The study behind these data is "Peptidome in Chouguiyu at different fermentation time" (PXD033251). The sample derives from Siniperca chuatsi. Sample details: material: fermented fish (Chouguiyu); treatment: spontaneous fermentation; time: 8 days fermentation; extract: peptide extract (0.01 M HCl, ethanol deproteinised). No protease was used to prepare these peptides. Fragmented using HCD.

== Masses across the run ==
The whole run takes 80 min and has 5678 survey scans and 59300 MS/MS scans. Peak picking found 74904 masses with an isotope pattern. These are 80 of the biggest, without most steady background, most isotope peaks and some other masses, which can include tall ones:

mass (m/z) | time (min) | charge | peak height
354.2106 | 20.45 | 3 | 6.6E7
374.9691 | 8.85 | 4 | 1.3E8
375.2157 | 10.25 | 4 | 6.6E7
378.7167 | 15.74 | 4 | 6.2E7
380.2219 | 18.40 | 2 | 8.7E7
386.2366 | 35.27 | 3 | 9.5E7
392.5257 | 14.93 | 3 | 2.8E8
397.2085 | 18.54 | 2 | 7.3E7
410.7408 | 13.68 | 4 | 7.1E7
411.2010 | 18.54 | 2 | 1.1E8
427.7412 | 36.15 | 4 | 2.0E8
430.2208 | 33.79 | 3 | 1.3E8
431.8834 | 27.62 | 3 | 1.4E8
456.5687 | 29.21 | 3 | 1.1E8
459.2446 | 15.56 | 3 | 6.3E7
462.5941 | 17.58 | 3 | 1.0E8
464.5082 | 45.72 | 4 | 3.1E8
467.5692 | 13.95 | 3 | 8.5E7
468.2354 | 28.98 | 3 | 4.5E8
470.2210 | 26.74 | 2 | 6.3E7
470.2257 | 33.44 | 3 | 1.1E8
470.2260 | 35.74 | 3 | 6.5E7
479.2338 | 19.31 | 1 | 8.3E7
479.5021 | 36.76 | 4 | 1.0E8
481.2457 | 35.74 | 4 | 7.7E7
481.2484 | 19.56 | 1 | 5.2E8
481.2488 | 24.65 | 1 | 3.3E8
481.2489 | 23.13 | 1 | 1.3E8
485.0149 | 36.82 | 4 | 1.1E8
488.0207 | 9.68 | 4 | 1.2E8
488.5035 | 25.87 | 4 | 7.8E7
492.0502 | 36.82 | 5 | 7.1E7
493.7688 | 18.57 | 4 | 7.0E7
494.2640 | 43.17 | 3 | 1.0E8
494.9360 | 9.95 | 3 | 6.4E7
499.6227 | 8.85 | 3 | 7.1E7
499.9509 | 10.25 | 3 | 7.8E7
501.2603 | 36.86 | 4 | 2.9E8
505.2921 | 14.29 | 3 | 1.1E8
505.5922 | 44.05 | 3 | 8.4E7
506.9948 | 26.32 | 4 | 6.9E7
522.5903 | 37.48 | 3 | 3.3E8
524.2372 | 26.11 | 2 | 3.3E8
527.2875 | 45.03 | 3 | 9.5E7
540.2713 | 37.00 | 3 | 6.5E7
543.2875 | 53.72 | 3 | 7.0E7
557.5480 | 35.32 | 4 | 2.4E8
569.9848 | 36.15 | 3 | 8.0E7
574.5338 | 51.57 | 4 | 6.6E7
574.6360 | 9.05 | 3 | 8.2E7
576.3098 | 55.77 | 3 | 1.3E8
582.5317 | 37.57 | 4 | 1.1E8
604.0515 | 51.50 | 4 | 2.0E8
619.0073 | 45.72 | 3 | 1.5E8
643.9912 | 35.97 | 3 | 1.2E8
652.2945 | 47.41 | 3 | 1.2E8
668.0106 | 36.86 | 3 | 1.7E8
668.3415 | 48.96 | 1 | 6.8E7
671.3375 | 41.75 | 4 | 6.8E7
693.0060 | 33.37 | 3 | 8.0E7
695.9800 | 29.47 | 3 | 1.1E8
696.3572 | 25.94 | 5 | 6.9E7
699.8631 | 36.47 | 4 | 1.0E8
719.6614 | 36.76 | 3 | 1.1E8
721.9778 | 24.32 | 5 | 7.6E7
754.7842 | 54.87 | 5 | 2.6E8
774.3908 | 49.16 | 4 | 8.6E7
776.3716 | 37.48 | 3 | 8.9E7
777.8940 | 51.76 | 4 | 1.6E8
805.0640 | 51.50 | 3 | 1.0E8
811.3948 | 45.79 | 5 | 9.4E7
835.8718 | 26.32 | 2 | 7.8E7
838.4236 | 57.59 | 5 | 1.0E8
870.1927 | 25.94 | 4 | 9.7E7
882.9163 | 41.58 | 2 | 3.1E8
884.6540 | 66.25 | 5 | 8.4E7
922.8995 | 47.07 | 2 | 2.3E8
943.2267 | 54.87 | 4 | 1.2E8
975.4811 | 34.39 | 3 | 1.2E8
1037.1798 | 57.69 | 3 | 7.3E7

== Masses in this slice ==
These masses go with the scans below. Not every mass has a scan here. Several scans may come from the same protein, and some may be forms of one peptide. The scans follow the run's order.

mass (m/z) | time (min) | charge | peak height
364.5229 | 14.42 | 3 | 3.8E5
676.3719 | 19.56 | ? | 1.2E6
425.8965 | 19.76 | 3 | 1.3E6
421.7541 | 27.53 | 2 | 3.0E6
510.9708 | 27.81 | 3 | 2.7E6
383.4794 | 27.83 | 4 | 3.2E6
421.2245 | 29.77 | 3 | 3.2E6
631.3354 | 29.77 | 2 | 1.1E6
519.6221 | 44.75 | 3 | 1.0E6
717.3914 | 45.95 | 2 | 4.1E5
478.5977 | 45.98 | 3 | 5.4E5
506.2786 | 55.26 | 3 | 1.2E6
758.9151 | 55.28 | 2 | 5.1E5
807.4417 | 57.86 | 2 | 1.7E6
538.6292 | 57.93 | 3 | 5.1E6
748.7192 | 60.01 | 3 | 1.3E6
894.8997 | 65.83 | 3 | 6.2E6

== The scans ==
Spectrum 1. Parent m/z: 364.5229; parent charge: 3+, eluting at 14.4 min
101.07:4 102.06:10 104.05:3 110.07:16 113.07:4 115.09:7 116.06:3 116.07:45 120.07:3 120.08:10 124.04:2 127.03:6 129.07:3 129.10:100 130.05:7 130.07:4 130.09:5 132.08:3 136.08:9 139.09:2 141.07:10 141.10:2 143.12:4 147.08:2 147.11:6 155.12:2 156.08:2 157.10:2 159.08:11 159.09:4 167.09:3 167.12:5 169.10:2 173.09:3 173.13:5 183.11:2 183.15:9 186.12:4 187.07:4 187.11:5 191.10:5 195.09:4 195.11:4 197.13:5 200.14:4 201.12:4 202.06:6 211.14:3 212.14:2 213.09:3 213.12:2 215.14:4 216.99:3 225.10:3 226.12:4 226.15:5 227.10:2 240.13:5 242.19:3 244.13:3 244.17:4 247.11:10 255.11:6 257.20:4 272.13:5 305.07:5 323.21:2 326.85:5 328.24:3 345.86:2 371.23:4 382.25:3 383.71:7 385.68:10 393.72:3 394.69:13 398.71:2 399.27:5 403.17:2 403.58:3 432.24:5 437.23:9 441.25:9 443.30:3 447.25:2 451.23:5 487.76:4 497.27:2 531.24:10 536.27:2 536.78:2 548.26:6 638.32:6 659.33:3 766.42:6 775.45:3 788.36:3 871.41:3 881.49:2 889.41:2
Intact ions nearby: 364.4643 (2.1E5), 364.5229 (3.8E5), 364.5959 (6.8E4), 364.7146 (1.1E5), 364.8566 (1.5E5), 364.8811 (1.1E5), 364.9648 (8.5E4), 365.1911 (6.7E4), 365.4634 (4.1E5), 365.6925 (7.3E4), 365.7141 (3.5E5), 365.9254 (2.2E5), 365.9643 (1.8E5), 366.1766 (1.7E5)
Peak annotations:
ion	m/z
Q immonium	101.07
E immonium	102.06
M immonium	104.05
y2-H2O	173.09
y2	191.10
b2-NH3	255.11
b2	272.13
b6-H2O++	385.68
b6++	394.69
b3	403.17
b7++	451.23
b4	531.24
b5	659.33
b6	788.36
First choice: DRMQKEITA
Certainty: 90%

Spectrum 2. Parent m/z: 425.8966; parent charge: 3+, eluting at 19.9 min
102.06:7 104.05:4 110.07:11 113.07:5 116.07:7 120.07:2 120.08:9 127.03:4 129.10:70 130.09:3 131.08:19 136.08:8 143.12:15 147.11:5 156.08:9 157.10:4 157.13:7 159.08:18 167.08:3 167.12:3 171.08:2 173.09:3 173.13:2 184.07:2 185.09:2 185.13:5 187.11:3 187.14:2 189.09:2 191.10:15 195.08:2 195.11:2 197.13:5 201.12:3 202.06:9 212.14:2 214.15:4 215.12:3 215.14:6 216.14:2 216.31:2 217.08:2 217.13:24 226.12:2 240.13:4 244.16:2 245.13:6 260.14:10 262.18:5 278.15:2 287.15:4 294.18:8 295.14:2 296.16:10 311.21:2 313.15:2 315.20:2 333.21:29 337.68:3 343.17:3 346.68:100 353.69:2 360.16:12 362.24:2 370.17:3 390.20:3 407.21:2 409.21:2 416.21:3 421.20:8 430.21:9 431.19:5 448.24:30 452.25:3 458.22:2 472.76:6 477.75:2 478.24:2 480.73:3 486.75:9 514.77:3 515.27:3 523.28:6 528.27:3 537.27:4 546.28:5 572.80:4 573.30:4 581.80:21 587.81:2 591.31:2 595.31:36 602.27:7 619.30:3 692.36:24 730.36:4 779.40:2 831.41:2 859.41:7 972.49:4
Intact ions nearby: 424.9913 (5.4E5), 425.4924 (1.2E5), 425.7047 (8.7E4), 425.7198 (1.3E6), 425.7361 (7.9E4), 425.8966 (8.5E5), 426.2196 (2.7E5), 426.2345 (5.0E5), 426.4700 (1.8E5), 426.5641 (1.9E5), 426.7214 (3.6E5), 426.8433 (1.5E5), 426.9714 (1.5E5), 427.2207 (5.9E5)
Peak annotations:
ion	m/z
E immonium	102.06
M immonium	104.05
a2	159.08
y2-H2O	185.13
b3	343.17
b7-H2O++	421.20
b7++	430.21
b8-H2O++	477.75
b8-NH3++	478.24
b8++	486.75
b9-H2O++	528.27
b9++	537.27
b10++	572.80
b10++ 13C	573.30
b5	602.27
b6	730.36
a7	831.41
b7	859.41
b8	972.49
First choice: ADRMQKEITAL
Certainty: 85%
Lower-ranked matches: IADRMQKEITA [5%]

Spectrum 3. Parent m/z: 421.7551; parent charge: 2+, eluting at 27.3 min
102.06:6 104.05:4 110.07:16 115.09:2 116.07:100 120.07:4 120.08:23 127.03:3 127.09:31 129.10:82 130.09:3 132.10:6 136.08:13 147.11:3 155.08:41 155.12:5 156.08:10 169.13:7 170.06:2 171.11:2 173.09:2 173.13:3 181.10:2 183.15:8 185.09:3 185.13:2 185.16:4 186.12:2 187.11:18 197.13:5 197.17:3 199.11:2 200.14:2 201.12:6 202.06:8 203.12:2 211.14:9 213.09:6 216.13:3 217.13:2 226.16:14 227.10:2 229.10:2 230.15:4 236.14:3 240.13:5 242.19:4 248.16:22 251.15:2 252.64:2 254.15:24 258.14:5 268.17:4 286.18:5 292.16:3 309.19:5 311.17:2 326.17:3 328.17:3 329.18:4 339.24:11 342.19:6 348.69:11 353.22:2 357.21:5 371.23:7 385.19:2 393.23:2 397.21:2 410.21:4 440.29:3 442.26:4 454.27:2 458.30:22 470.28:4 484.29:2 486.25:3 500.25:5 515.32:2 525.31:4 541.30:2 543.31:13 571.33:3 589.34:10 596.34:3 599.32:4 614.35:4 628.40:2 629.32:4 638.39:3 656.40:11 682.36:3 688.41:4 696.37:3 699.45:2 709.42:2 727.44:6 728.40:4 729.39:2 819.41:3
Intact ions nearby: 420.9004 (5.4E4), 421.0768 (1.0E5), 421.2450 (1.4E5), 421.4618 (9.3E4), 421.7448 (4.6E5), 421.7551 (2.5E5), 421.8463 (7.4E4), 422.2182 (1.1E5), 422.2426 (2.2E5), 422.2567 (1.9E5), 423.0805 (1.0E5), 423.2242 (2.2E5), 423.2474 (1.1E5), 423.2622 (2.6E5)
Peak annotations:
ion	m/z
E immonium	102.06
y1	116.07
y2	187.11
a2	230.15
b2-H2O	240.13
b2	258.14
ITA-H2O internal	268.17
ITA internal	286.18
b3-H2O	353.22
TALA internal	357.21
b3	371.23
b4-H2O	454.27
a5	515.32
b5-H2O	525.31
b5	543.31
a6	628.40
b6-H2O	638.39
b6	656.40
b7-H2O	709.42
b7	727.44
First choice: KEITALAP
Certainty: 85%

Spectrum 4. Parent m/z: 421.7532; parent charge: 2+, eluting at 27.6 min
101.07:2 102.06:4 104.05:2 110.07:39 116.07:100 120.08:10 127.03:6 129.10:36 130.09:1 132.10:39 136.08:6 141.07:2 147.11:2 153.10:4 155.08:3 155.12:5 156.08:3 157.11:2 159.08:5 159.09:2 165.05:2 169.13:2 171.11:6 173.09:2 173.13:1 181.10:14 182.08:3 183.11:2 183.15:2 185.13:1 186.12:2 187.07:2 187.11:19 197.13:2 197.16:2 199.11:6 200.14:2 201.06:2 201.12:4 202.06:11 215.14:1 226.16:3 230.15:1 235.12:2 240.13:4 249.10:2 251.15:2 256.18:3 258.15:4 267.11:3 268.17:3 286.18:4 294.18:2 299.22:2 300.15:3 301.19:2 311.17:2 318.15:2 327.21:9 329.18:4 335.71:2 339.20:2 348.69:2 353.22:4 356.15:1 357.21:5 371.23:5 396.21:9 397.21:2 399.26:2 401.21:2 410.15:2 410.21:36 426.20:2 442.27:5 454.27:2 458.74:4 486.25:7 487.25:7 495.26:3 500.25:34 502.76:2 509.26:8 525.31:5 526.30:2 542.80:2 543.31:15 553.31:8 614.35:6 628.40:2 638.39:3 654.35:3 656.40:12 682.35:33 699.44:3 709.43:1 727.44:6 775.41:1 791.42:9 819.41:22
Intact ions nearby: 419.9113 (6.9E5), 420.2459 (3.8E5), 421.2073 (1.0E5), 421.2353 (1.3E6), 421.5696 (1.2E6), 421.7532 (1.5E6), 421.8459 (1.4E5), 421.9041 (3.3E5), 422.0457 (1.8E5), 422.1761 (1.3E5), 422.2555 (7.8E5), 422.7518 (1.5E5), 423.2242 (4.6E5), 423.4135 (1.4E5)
Same precursor as scan 3 and at about the same time. Shared peaks include that scan's b2, b3, b5, b6, b7, y1 and y2.
Peak annotations:
ion	m/z
E immonium	102.06
y1	116.07
y2	187.11
a2	230.15
b2-H2O	240.13
b2	258.15
ITA-H2O internal	268.17
ITA internal	286.18
b3-H2O	353.22
TALA internal	357.21
b3	371.23
ITAL internal	399.26
b4-H2O	454.27
b5-H2O	525.31
b5	543.31
a6	628.40
b6-H2O	638.39
b6	656.40
a7	699.44
b7-H2O	709.43
b7	727.44
First choice: KEITALAP
Certainty: 85%
Lower-ranked matches: KEIATLAP [5%]

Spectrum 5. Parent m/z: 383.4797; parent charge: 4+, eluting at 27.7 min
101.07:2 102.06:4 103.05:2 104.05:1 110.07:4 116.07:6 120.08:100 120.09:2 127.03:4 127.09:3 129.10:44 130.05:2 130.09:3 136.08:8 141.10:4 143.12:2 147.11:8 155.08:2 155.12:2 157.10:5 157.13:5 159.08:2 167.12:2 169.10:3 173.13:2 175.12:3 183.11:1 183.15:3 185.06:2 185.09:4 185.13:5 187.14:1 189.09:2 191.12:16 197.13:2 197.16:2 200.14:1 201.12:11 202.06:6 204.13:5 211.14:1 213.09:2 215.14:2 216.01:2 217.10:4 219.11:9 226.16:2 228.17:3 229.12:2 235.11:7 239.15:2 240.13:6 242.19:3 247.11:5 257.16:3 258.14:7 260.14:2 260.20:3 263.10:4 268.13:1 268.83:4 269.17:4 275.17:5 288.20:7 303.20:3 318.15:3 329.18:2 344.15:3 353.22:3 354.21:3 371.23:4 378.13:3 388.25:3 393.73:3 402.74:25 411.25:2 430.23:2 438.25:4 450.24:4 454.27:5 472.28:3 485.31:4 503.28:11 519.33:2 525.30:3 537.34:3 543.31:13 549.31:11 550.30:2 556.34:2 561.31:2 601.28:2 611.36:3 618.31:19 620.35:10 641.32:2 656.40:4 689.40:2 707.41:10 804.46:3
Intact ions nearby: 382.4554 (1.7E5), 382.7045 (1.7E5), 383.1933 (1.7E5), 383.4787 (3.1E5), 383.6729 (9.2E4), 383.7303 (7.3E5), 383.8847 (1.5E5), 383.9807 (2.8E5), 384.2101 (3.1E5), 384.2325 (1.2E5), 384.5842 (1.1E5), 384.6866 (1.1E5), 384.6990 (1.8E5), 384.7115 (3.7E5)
Relative to scan 3, this peptide measures about 688.39 Da heavier. Shared peaks include scan 3's b2, b3, b5 and b6. Moved by the same mass: scan 3's y1 to 804.46 (y7 here).
Peak annotations:
ion	m/z
E immonium	102.06
M immonium	104.05
y1-H2O	129.10
y1-NH3	130.09
y1	147.11
b2-H2O	240.13
y2-H2O	242.19
b2	258.14
y2	260.20
y7+++	268.83
b3-H2O	353.22
y6++	354.21
b3	371.23
y7-H2O++	393.73
y7++	402.74
y8++	438.25
b4-H2O	454.27
b4	472.28
y4	519.33
b5-H2O	525.30
b5	543.31
b6	656.40
y6-H2O	689.40
y6	707.41
y7	804.46
First choice: KEITALAPSTMKIK
Certainty: 99%

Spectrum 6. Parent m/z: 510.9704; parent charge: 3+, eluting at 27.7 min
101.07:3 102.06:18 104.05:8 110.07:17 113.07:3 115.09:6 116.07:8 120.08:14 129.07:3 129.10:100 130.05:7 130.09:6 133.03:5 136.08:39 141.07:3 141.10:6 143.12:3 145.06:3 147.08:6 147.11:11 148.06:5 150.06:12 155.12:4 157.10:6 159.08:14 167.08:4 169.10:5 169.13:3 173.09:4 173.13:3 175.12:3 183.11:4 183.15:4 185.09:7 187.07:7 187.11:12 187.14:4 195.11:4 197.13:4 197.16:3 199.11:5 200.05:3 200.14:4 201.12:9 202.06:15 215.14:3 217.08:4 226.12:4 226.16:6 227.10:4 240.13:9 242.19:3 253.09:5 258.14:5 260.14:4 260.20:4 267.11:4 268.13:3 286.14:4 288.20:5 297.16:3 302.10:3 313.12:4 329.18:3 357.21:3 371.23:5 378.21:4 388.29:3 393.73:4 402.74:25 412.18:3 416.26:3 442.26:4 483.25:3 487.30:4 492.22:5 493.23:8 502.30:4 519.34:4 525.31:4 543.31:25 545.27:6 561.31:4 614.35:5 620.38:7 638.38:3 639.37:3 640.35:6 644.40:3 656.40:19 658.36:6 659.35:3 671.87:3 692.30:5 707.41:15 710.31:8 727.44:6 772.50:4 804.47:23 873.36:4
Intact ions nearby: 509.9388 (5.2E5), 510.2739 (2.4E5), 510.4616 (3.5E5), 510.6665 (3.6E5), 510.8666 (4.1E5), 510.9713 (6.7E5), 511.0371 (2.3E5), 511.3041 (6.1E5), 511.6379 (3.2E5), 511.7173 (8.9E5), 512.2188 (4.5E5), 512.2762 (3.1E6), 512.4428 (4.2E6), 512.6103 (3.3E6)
The same neutral mass as scan 5, at another charge and at about the same time. Recurring here: scan 5's b3, b5, b6, y1, y2, y6, y7 and y7++.
Peak annotations:
ion	m/z
E immonium	102.06
M immonium	104.05
y1-H2O	129.10
y1-NH3	130.09
y1	147.11
b2-H2O	240.13
y2-H2O	242.19
b2	258.14
y2	260.20
PST-H2O internal	268.13
PST internal	286.14
TALA internal	357.21
b3	371.23
y3	388.29
y7-H2O++	393.73
y7++	402.74
b5-H2O	525.31
b5	543.31
PSTMK internal	545.27
y5	620.38
b6-H2O	638.38
b6-NH3	639.37
b6	656.40
PSTMKI internal	658.36
y6	707.41
b7	727.44
y7	804.47
First choice: KEITALAPSTMKIK
Certainty: 99%

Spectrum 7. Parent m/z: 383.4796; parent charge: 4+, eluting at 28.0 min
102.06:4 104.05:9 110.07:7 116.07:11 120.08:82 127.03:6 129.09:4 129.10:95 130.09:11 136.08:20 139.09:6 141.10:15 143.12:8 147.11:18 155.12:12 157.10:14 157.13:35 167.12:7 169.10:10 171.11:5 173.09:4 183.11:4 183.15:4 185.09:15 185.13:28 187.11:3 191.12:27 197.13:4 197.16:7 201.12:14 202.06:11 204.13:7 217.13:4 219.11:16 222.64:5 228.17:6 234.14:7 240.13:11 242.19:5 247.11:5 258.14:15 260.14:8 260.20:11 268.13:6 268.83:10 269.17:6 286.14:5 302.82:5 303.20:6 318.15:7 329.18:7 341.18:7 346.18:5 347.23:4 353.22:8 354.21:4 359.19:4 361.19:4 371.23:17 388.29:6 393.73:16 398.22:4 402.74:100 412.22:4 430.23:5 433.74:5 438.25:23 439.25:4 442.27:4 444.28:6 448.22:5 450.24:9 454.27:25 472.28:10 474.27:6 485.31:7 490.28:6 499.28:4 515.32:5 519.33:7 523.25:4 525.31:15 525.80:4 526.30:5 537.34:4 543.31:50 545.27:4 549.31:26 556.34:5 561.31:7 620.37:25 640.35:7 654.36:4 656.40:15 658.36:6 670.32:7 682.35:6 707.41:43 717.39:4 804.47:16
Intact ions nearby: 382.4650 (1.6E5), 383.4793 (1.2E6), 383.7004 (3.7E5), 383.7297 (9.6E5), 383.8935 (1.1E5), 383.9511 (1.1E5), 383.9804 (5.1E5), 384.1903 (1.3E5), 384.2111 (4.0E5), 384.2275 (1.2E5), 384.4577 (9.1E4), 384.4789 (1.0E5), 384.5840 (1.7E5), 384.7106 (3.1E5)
Same neutral mass as scan 6, at another charge and at about the same time. The peaks in common include that scan's b5, b6, y1, y2, y3, y6, y7 and y7++.
Peak annotations:
ion	m/z
E immonium	102.06
M immonium	104.05
y1-H2O	129.10
y1-NH3	130.09
y1	147.11
b2-H2O	240.13
y2-H2O	242.19
b2	258.14
y2	260.20
PST-H2O internal	268.13
y7+++	268.83
PST internal	286.14
b3-H2O	353.22
y6++	354.21
TMK internal	361.19
b3	371.23
y3	388.29
y7-H2O++	393.73
y7++	402.74
y8++	438.25
STMK internal	448.22
b4-H2O	454.27
TMKI internal	474.27
a5	515.32
y4	519.33
b5-H2O	525.31
b5	543.31
PSTMK internal	545.27
b6	656.40
y6	707.41
y7	804.47
First choice: KEITALAPSTMKIK
Certainty: 99%

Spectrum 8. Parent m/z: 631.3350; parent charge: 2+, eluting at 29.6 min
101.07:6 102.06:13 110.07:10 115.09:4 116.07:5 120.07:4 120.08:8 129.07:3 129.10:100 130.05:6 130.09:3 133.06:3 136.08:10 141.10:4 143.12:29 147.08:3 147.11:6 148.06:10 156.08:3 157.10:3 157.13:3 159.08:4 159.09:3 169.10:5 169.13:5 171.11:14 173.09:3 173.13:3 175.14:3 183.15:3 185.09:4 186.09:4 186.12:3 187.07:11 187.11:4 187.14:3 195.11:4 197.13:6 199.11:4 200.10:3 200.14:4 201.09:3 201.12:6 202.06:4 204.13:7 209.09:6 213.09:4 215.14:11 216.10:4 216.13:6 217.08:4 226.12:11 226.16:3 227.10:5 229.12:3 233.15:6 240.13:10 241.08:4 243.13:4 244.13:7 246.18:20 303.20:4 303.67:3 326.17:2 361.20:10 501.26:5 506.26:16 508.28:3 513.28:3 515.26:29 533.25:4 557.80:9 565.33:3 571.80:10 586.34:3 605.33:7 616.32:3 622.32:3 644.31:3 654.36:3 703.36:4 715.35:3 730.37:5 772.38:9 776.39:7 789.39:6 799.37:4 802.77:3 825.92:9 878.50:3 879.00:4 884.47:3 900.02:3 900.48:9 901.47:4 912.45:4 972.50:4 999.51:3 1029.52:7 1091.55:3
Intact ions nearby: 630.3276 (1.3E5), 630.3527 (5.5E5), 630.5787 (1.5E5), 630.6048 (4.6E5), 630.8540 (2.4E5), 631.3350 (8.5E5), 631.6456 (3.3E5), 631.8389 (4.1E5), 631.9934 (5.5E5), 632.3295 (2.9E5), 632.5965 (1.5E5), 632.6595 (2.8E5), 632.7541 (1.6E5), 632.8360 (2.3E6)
Peak annotations:
ion	m/z
Q immonium	101.07
y1-H2O	102.06
y1	120.07
a2	143.12
b2	171.11
y2-H2O	215.14
y2	233.15
b9-H2O++	506.26
b5	513.28
b9++	515.26
b10++	571.80
precursor-H2O++	622.32
b7	772.38
b8	900.48
b9	1029.52
y9	1091.55
First choice: GIADRMQKEIT
Certainty: 99%

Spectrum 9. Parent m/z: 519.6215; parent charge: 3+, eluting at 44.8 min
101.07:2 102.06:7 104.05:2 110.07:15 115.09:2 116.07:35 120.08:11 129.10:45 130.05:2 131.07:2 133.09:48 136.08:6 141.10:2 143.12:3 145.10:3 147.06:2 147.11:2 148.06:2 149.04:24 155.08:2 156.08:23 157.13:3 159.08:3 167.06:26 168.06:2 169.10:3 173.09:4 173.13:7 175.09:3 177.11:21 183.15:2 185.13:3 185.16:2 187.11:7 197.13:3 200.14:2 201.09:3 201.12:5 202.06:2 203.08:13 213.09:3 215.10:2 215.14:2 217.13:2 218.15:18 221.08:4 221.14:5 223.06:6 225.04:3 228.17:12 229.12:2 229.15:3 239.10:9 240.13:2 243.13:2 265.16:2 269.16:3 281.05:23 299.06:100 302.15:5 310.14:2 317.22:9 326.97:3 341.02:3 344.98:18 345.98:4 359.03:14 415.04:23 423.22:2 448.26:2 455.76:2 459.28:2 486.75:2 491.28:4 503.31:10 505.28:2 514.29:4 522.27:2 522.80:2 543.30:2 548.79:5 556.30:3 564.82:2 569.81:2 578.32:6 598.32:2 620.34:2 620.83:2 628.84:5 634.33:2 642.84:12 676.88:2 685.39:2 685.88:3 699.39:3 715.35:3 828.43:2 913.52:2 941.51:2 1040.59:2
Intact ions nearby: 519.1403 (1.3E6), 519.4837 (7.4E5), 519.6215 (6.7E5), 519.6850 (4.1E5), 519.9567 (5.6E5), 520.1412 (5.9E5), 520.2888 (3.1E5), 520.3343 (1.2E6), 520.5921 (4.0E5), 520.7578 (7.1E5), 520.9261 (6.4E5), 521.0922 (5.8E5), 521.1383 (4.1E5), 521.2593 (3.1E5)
Peak annotations:
ion	m/z
Q immonium	101.07
E immonium	102.06
M immonium	104.05
y1	116.07
a2	157.13
y2-H2O	169.10
b2	185.13
y2	187.11
b8++	486.75
b9++	543.30
b11-H2O++	620.34
b11-NH3++	620.83
b12-H2O++	676.88
b12++	685.88
b6	715.35
First choice: IADRMQKEITALAP
Certainty: 85%

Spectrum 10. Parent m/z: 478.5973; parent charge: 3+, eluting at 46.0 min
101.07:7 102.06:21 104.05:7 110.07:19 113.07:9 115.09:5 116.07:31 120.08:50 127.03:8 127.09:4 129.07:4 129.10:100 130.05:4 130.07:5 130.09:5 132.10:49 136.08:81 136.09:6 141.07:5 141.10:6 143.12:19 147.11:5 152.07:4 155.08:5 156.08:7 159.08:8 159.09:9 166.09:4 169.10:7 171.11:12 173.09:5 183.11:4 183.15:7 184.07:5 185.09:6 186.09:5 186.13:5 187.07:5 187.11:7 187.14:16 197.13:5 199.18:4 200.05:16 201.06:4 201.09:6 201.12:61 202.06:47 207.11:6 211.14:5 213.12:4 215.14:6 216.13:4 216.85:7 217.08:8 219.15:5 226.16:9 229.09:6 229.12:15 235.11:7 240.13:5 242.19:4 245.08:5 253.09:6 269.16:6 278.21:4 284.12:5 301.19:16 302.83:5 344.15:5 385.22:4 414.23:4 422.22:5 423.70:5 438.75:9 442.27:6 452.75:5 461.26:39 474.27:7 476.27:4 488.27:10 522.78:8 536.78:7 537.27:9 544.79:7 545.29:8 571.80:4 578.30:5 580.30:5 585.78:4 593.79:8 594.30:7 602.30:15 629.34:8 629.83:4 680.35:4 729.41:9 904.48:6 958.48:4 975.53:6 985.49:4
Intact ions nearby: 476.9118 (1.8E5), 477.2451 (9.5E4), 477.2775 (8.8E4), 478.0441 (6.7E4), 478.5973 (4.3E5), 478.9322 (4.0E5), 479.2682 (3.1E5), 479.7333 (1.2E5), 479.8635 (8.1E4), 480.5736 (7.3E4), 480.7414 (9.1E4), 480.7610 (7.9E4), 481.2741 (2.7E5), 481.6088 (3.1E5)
Peak annotations:
ion	m/z
y1	132.10
Y immonium	136.08
a2	201.12
b2	229.12
b3	385.22
b7++	452.75
b8++	488.27
b9-NH3++	536.78
b9++	545.29
b10-NH3++	593.79
b10++	602.30
b7	904.48
b8	975.53
First choice: DIRKDLYANNVL
Certainty: 85%

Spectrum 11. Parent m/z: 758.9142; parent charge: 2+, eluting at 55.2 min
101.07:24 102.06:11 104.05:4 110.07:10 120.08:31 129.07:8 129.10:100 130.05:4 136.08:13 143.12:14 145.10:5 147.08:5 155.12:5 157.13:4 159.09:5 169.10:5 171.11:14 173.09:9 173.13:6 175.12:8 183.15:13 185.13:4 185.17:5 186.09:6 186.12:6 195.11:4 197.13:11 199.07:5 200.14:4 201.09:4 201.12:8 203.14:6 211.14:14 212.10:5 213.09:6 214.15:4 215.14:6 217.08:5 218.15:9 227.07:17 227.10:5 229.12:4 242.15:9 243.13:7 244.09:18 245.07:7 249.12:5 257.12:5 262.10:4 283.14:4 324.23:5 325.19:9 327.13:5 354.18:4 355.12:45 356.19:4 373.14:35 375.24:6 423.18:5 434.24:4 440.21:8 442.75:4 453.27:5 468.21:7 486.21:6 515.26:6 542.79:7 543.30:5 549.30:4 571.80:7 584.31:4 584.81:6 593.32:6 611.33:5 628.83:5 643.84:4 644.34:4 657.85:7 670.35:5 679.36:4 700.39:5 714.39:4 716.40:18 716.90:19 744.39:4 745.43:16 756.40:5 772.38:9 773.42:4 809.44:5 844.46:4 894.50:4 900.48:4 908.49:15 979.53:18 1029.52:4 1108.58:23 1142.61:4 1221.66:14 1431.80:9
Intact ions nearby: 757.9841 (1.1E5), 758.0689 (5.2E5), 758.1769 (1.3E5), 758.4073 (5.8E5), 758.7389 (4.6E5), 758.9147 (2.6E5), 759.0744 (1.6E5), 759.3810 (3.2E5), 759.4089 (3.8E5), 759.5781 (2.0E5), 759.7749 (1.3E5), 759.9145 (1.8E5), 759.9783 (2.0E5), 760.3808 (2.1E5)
Against scan 8, this peptide measures about 255.16 Da heavier. Shared peaks include scan 8's b2, b7, b8, b9, b9++ and b10++.
Peak annotations:
ion	m/z
Q immonium	101.07
E immonium	102.06
M immonium	104.05
a2	143.12
b2	171.11
y2-H2O	185.13
y2	203.14
a3	214.15
b3	242.15
b9++	515.26
b10++	571.80
b12++	657.85
b13++	714.39
a7	744.39
b7	772.38
b8	900.48
b9	1029.52
b10	1142.61
First choice: GIADRMQKEITALA
Certainty: 90%
Another precursor seems to contribute: EDQIVAANPLLEAYGNAKTVR/3 at m/z 758.07, with y1 175.12, b3 373.14, y7 745.43, y8 908.49, y9 979.53, y10 1108.58, y11 1221.66, y13 1431.80

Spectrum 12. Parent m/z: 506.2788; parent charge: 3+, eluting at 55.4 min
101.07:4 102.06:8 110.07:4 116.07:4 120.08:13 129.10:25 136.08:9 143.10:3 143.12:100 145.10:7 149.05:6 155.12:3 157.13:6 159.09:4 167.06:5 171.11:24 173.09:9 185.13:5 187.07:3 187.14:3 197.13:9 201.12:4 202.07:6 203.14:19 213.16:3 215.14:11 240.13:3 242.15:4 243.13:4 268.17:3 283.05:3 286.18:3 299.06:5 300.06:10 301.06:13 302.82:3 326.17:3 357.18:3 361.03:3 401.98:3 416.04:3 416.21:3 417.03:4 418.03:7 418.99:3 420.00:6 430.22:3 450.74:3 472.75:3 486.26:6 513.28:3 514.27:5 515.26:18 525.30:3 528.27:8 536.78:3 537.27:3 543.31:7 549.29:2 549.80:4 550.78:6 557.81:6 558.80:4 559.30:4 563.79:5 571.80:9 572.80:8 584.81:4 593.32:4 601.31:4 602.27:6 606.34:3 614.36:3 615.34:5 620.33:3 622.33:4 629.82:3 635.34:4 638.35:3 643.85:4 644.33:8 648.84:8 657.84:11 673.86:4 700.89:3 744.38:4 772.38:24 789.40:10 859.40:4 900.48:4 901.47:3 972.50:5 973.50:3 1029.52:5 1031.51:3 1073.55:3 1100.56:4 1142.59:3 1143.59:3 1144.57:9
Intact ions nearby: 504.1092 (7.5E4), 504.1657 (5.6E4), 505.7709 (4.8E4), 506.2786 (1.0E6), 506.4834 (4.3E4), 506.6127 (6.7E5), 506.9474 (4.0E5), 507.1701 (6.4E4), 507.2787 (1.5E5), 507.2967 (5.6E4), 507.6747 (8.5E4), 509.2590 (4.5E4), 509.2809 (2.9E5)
The same neutral mass as scan 11, in a different charge state and at about the same time. Shared peaks include that scan's b7, b8, b9, b9++, b10, b10++, b12++ and y2.
Peak annotations:
ion	m/z
Q immonium	101.07
E immonium	102.06
a2	143.12
b2	171.11
y2-H2O	185.13
y2	203.14
b3	242.15
ITA-H2O internal	268.17
ITA internal	286.18
b4	357.18
RMQ internal	416.21
b8++	450.74
b5	513.28
b9++	515.26
b10++	571.80
b11++	622.33
y11-NH3++	629.82
y11++	638.35
b12-H2O++	648.84
b12++	657.84
y12++	673.86
a7	744.38
b7	772.38
b8	900.48
b9	1029.52
b10	1142.59
b10 13C	1143.59
First choice: GIADRMQKEITALA
Certainty: 99%

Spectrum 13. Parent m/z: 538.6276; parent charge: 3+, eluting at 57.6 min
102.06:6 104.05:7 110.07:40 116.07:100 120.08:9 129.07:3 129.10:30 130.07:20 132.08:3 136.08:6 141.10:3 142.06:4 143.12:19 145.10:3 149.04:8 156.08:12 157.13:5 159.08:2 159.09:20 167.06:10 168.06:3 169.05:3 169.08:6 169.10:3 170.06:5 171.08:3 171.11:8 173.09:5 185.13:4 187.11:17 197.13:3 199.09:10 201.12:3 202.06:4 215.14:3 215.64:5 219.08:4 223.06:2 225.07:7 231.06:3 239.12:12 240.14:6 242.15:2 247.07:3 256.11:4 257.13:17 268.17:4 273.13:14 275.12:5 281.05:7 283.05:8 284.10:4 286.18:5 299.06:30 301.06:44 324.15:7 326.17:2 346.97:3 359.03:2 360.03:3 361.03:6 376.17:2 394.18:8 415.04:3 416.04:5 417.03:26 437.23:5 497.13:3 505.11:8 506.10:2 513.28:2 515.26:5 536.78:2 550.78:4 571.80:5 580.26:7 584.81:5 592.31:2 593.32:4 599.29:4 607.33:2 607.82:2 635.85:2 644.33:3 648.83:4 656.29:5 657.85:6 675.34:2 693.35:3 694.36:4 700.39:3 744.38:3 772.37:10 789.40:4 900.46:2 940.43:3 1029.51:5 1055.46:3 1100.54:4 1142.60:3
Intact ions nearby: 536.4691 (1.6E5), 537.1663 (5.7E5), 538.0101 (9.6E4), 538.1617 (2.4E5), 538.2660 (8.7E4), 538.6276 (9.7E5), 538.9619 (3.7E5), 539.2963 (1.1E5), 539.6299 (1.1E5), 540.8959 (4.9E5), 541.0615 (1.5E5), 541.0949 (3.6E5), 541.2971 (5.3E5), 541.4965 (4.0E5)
Compared with scan 9, this peptide measures about 57.02 Da heavier. Recurring here: that scan's y1 and y2. Moved by the same mass, divided by the ion's charge: that scan's b2 to 242.15 (b3 here), b6 to 772.37 (b7 here), b8++ to 515.26 (b9++ here), b9++ to 571.80 (b10++ here).
Peak annotations:
ion	m/z
E immonium	102.06
M immonium	104.05
y1	116.07
a2	143.12
y2-H2O	169.10
b2	171.11
y2	187.11
b3	242.15
ITA-H2O internal	268.17
ITA internal	286.18
b5	513.28
b9++	515.26
b10++	571.80
b12-H2O++	648.83
b12++	657.85
a7	744.38
b7	772.37
b8	900.46
b9	1029.51
b10	1142.60
First choice: GIADRMQKEITALAP
Certainty: 99%

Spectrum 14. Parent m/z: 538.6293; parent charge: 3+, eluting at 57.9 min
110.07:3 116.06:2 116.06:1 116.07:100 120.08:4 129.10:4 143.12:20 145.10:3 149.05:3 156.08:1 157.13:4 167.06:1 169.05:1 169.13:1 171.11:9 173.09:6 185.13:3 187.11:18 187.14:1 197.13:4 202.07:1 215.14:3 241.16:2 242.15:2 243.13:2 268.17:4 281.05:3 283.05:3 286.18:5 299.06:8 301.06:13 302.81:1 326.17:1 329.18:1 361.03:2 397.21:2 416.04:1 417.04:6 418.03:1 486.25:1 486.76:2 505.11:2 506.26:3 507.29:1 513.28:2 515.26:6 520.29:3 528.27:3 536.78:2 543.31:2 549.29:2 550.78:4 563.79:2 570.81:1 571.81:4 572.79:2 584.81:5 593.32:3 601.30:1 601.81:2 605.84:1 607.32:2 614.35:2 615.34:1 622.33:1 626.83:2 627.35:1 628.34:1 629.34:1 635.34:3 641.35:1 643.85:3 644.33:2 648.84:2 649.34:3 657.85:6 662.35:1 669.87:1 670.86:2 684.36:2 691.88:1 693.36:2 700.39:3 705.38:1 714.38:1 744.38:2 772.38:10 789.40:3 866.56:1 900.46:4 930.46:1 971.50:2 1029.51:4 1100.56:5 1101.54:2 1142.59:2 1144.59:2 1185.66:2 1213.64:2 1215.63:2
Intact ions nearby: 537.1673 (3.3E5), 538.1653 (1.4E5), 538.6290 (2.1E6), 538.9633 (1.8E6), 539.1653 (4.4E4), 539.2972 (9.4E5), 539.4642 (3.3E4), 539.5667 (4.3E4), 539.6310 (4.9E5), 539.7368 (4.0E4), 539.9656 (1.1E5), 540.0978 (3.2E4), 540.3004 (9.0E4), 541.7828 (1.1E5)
Same precursor as scan 13 and at about the same time. Shared peaks include scan 13's b8, b9, b9++, b10, b10++, b12++, y1 and y2.
Peak annotations:
ion	m/z
y1	116.07
a2	143.12
TA-CO internal	145.10
IA-CO internal	157.13
b2	171.11
TA internal	173.09
IA internal	185.13
y2	187.11
IT-CO internal	187.14
IT-H2O internal	197.13
IT internal	215.14
b3	242.15
EI internal	243.13
ITA-H2O internal	268.17
ITA internal	286.18
b9-H2O++	506.26
b5	513.28
b9++	515.26
b10++	571.81
b11++	622.33
b6	644.33
b12-H2O++	648.84
b12-NH3++	649.34
b12++	657.85
b13-H2O++	705.38
b13++	714.38
a7	744.38
b7	772.38
b8	900.46
b9	1029.51
b10	1142.59
First choice: GIADRMQKEITALAP
Certainty: 99%

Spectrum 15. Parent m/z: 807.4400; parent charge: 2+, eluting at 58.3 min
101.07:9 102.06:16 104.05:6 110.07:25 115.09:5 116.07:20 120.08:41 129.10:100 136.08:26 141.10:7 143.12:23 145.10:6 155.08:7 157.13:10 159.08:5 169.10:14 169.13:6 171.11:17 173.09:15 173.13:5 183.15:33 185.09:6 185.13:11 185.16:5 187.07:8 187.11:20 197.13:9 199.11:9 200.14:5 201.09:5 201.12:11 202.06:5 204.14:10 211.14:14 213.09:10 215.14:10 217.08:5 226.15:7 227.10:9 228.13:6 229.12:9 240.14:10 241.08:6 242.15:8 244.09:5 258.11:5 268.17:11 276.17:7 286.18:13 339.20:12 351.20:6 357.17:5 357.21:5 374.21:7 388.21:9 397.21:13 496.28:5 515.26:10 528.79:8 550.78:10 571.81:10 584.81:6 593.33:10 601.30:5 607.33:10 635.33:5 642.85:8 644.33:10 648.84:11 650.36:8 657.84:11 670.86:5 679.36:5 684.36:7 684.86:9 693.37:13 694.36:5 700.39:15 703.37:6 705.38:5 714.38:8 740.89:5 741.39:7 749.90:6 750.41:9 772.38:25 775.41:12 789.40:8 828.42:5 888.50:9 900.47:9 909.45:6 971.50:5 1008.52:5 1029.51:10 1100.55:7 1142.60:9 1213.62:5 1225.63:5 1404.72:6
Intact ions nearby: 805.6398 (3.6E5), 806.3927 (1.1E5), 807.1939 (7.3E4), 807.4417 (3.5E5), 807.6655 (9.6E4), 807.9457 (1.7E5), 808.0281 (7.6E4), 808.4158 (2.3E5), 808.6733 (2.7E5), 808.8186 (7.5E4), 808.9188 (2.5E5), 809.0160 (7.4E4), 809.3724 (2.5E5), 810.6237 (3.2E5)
The same neutral mass as scan 14, in a different charge state and at about the same time. The peaks in common include scan 14's b9, b9++, b10, b10++, b12++, b13++, y1 and y2.
Peak annotations:
ion	m/z
Q immonium	101.07
E immonium	102.06
M immonium	104.05
y1	116.07
a2	143.12
y2-H2O	169.10
b2	171.11
y2	187.11
b3	242.15
ITA-H2O internal	268.17
ITA internal	286.18
b4	357.17
TALA internal	357.21
b9++	515.26
b10++	571.81
b6	644.33
b12-H2O++	648.84
b12++	657.84
b13-H2O++	705.38
b13++	714.38
b14-H2O++	740.89
b14-NH3++	741.39
b14++	749.90
b7	772.38
b8	900.47
b9	1029.51
b10	1142.60
b11-H2O	1225.63
First choice: GIADRMQKEITALAP
Certainty: 99%

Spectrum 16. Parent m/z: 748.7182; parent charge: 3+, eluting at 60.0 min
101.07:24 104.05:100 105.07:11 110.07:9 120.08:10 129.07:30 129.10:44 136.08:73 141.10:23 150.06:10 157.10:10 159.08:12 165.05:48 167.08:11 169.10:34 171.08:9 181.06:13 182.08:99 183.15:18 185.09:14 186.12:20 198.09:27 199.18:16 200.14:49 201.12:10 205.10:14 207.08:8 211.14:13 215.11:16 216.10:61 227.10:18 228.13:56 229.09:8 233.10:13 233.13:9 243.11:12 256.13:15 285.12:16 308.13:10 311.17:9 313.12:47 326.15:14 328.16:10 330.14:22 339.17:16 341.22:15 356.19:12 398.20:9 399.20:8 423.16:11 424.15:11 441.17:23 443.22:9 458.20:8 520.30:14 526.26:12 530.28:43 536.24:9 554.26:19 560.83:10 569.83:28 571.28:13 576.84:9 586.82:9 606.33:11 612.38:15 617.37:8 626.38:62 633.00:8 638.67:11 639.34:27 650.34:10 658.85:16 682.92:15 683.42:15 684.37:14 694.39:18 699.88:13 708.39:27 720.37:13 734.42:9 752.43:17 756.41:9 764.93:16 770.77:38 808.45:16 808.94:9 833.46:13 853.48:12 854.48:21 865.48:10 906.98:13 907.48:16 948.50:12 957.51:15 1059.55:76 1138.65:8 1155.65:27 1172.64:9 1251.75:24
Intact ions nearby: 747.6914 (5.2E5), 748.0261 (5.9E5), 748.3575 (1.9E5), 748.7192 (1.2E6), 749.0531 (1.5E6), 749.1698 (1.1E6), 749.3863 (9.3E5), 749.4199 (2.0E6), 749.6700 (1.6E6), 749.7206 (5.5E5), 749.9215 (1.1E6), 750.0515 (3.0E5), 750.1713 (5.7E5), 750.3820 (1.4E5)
Peak annotations:
ion	m/z
M immonium	104.05
Y immonium	136.08
y1	182.08
GGT-H2O internal	198.09
a2	201.12
GGT internal	216.10
y2	313.12
NNV internal	328.16
ANNV internal	399.20
b11-NH3++	650.34
b11++	658.85
b12-NH3++	699.88
b12++	708.39
b13-NH3++	756.41
b13++	764.93
b17-H2O++	906.98
b17-NH3++	907.48
b18-H2O++	957.51
First choice: IDIRKDLYANNVLSGGTTMY
Certainty: 90%

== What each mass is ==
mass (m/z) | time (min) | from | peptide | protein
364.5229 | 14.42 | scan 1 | DRMQKEITA | Skeletal muscle alpha-actin (Q6TKP3)
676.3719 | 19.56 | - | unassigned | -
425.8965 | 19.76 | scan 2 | ADRMQKEITAL | Skeletal muscle alpha-actin (Q6TKP3)
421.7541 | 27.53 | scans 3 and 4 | KEITALAP | Skeletal muscle alpha-actin (Q6TKP3)
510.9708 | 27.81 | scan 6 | KEITALAPSTMKIK | Skeletal muscle alpha-actin (Q6TKP3)
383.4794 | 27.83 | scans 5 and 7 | KEITALAPSTMKIK | Skeletal muscle alpha-actin (Q6TKP3)
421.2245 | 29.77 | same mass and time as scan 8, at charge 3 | GIADRMQKEIT | Skeletal muscle alpha-actin (Q6TKP3)
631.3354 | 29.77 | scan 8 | GIADRMQKEIT | Skeletal muscle alpha-actin (Q6TKP3)
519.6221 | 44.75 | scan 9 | IADRMQKEITALAP | Skeletal muscle alpha-actin (Q6TKP3)
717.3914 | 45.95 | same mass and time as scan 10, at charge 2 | DIRKDLYANNVL | Skeletal muscle alpha-actin (Q6TKP3)
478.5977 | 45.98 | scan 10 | DIRKDLYANNVL | Skeletal muscle alpha-actin (Q6TKP3)
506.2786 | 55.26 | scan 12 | GIADRMQKEITALA | Skeletal muscle alpha-actin (Q6TKP3)
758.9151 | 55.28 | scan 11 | GIADRMQKEITALA | Skeletal muscle alpha-actin (Q6TKP3)
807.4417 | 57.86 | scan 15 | GIADRMQKEITALAP | Skeletal muscle alpha-actin (Q6TKP3)
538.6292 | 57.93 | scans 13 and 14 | GIADRMQKEITALAP | Skeletal muscle alpha-actin (Q6TKP3)
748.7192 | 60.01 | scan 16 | IDIRKDLYANNVLSGGTTMY | Skeletal muscle alpha-actin (Q6TKP3)
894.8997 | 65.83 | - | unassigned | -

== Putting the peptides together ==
- Scans 1, 2, 3, 4, 5, 6, 7, 8, 9, 10, 11, 12, 13, 14, 15 and 16: 10 peptides of Skeletal muscle alpha-actin (Q6TKP3, Siniperca chuatsi). These scans cover residues 289-308 and 310-330 of its 377 residues.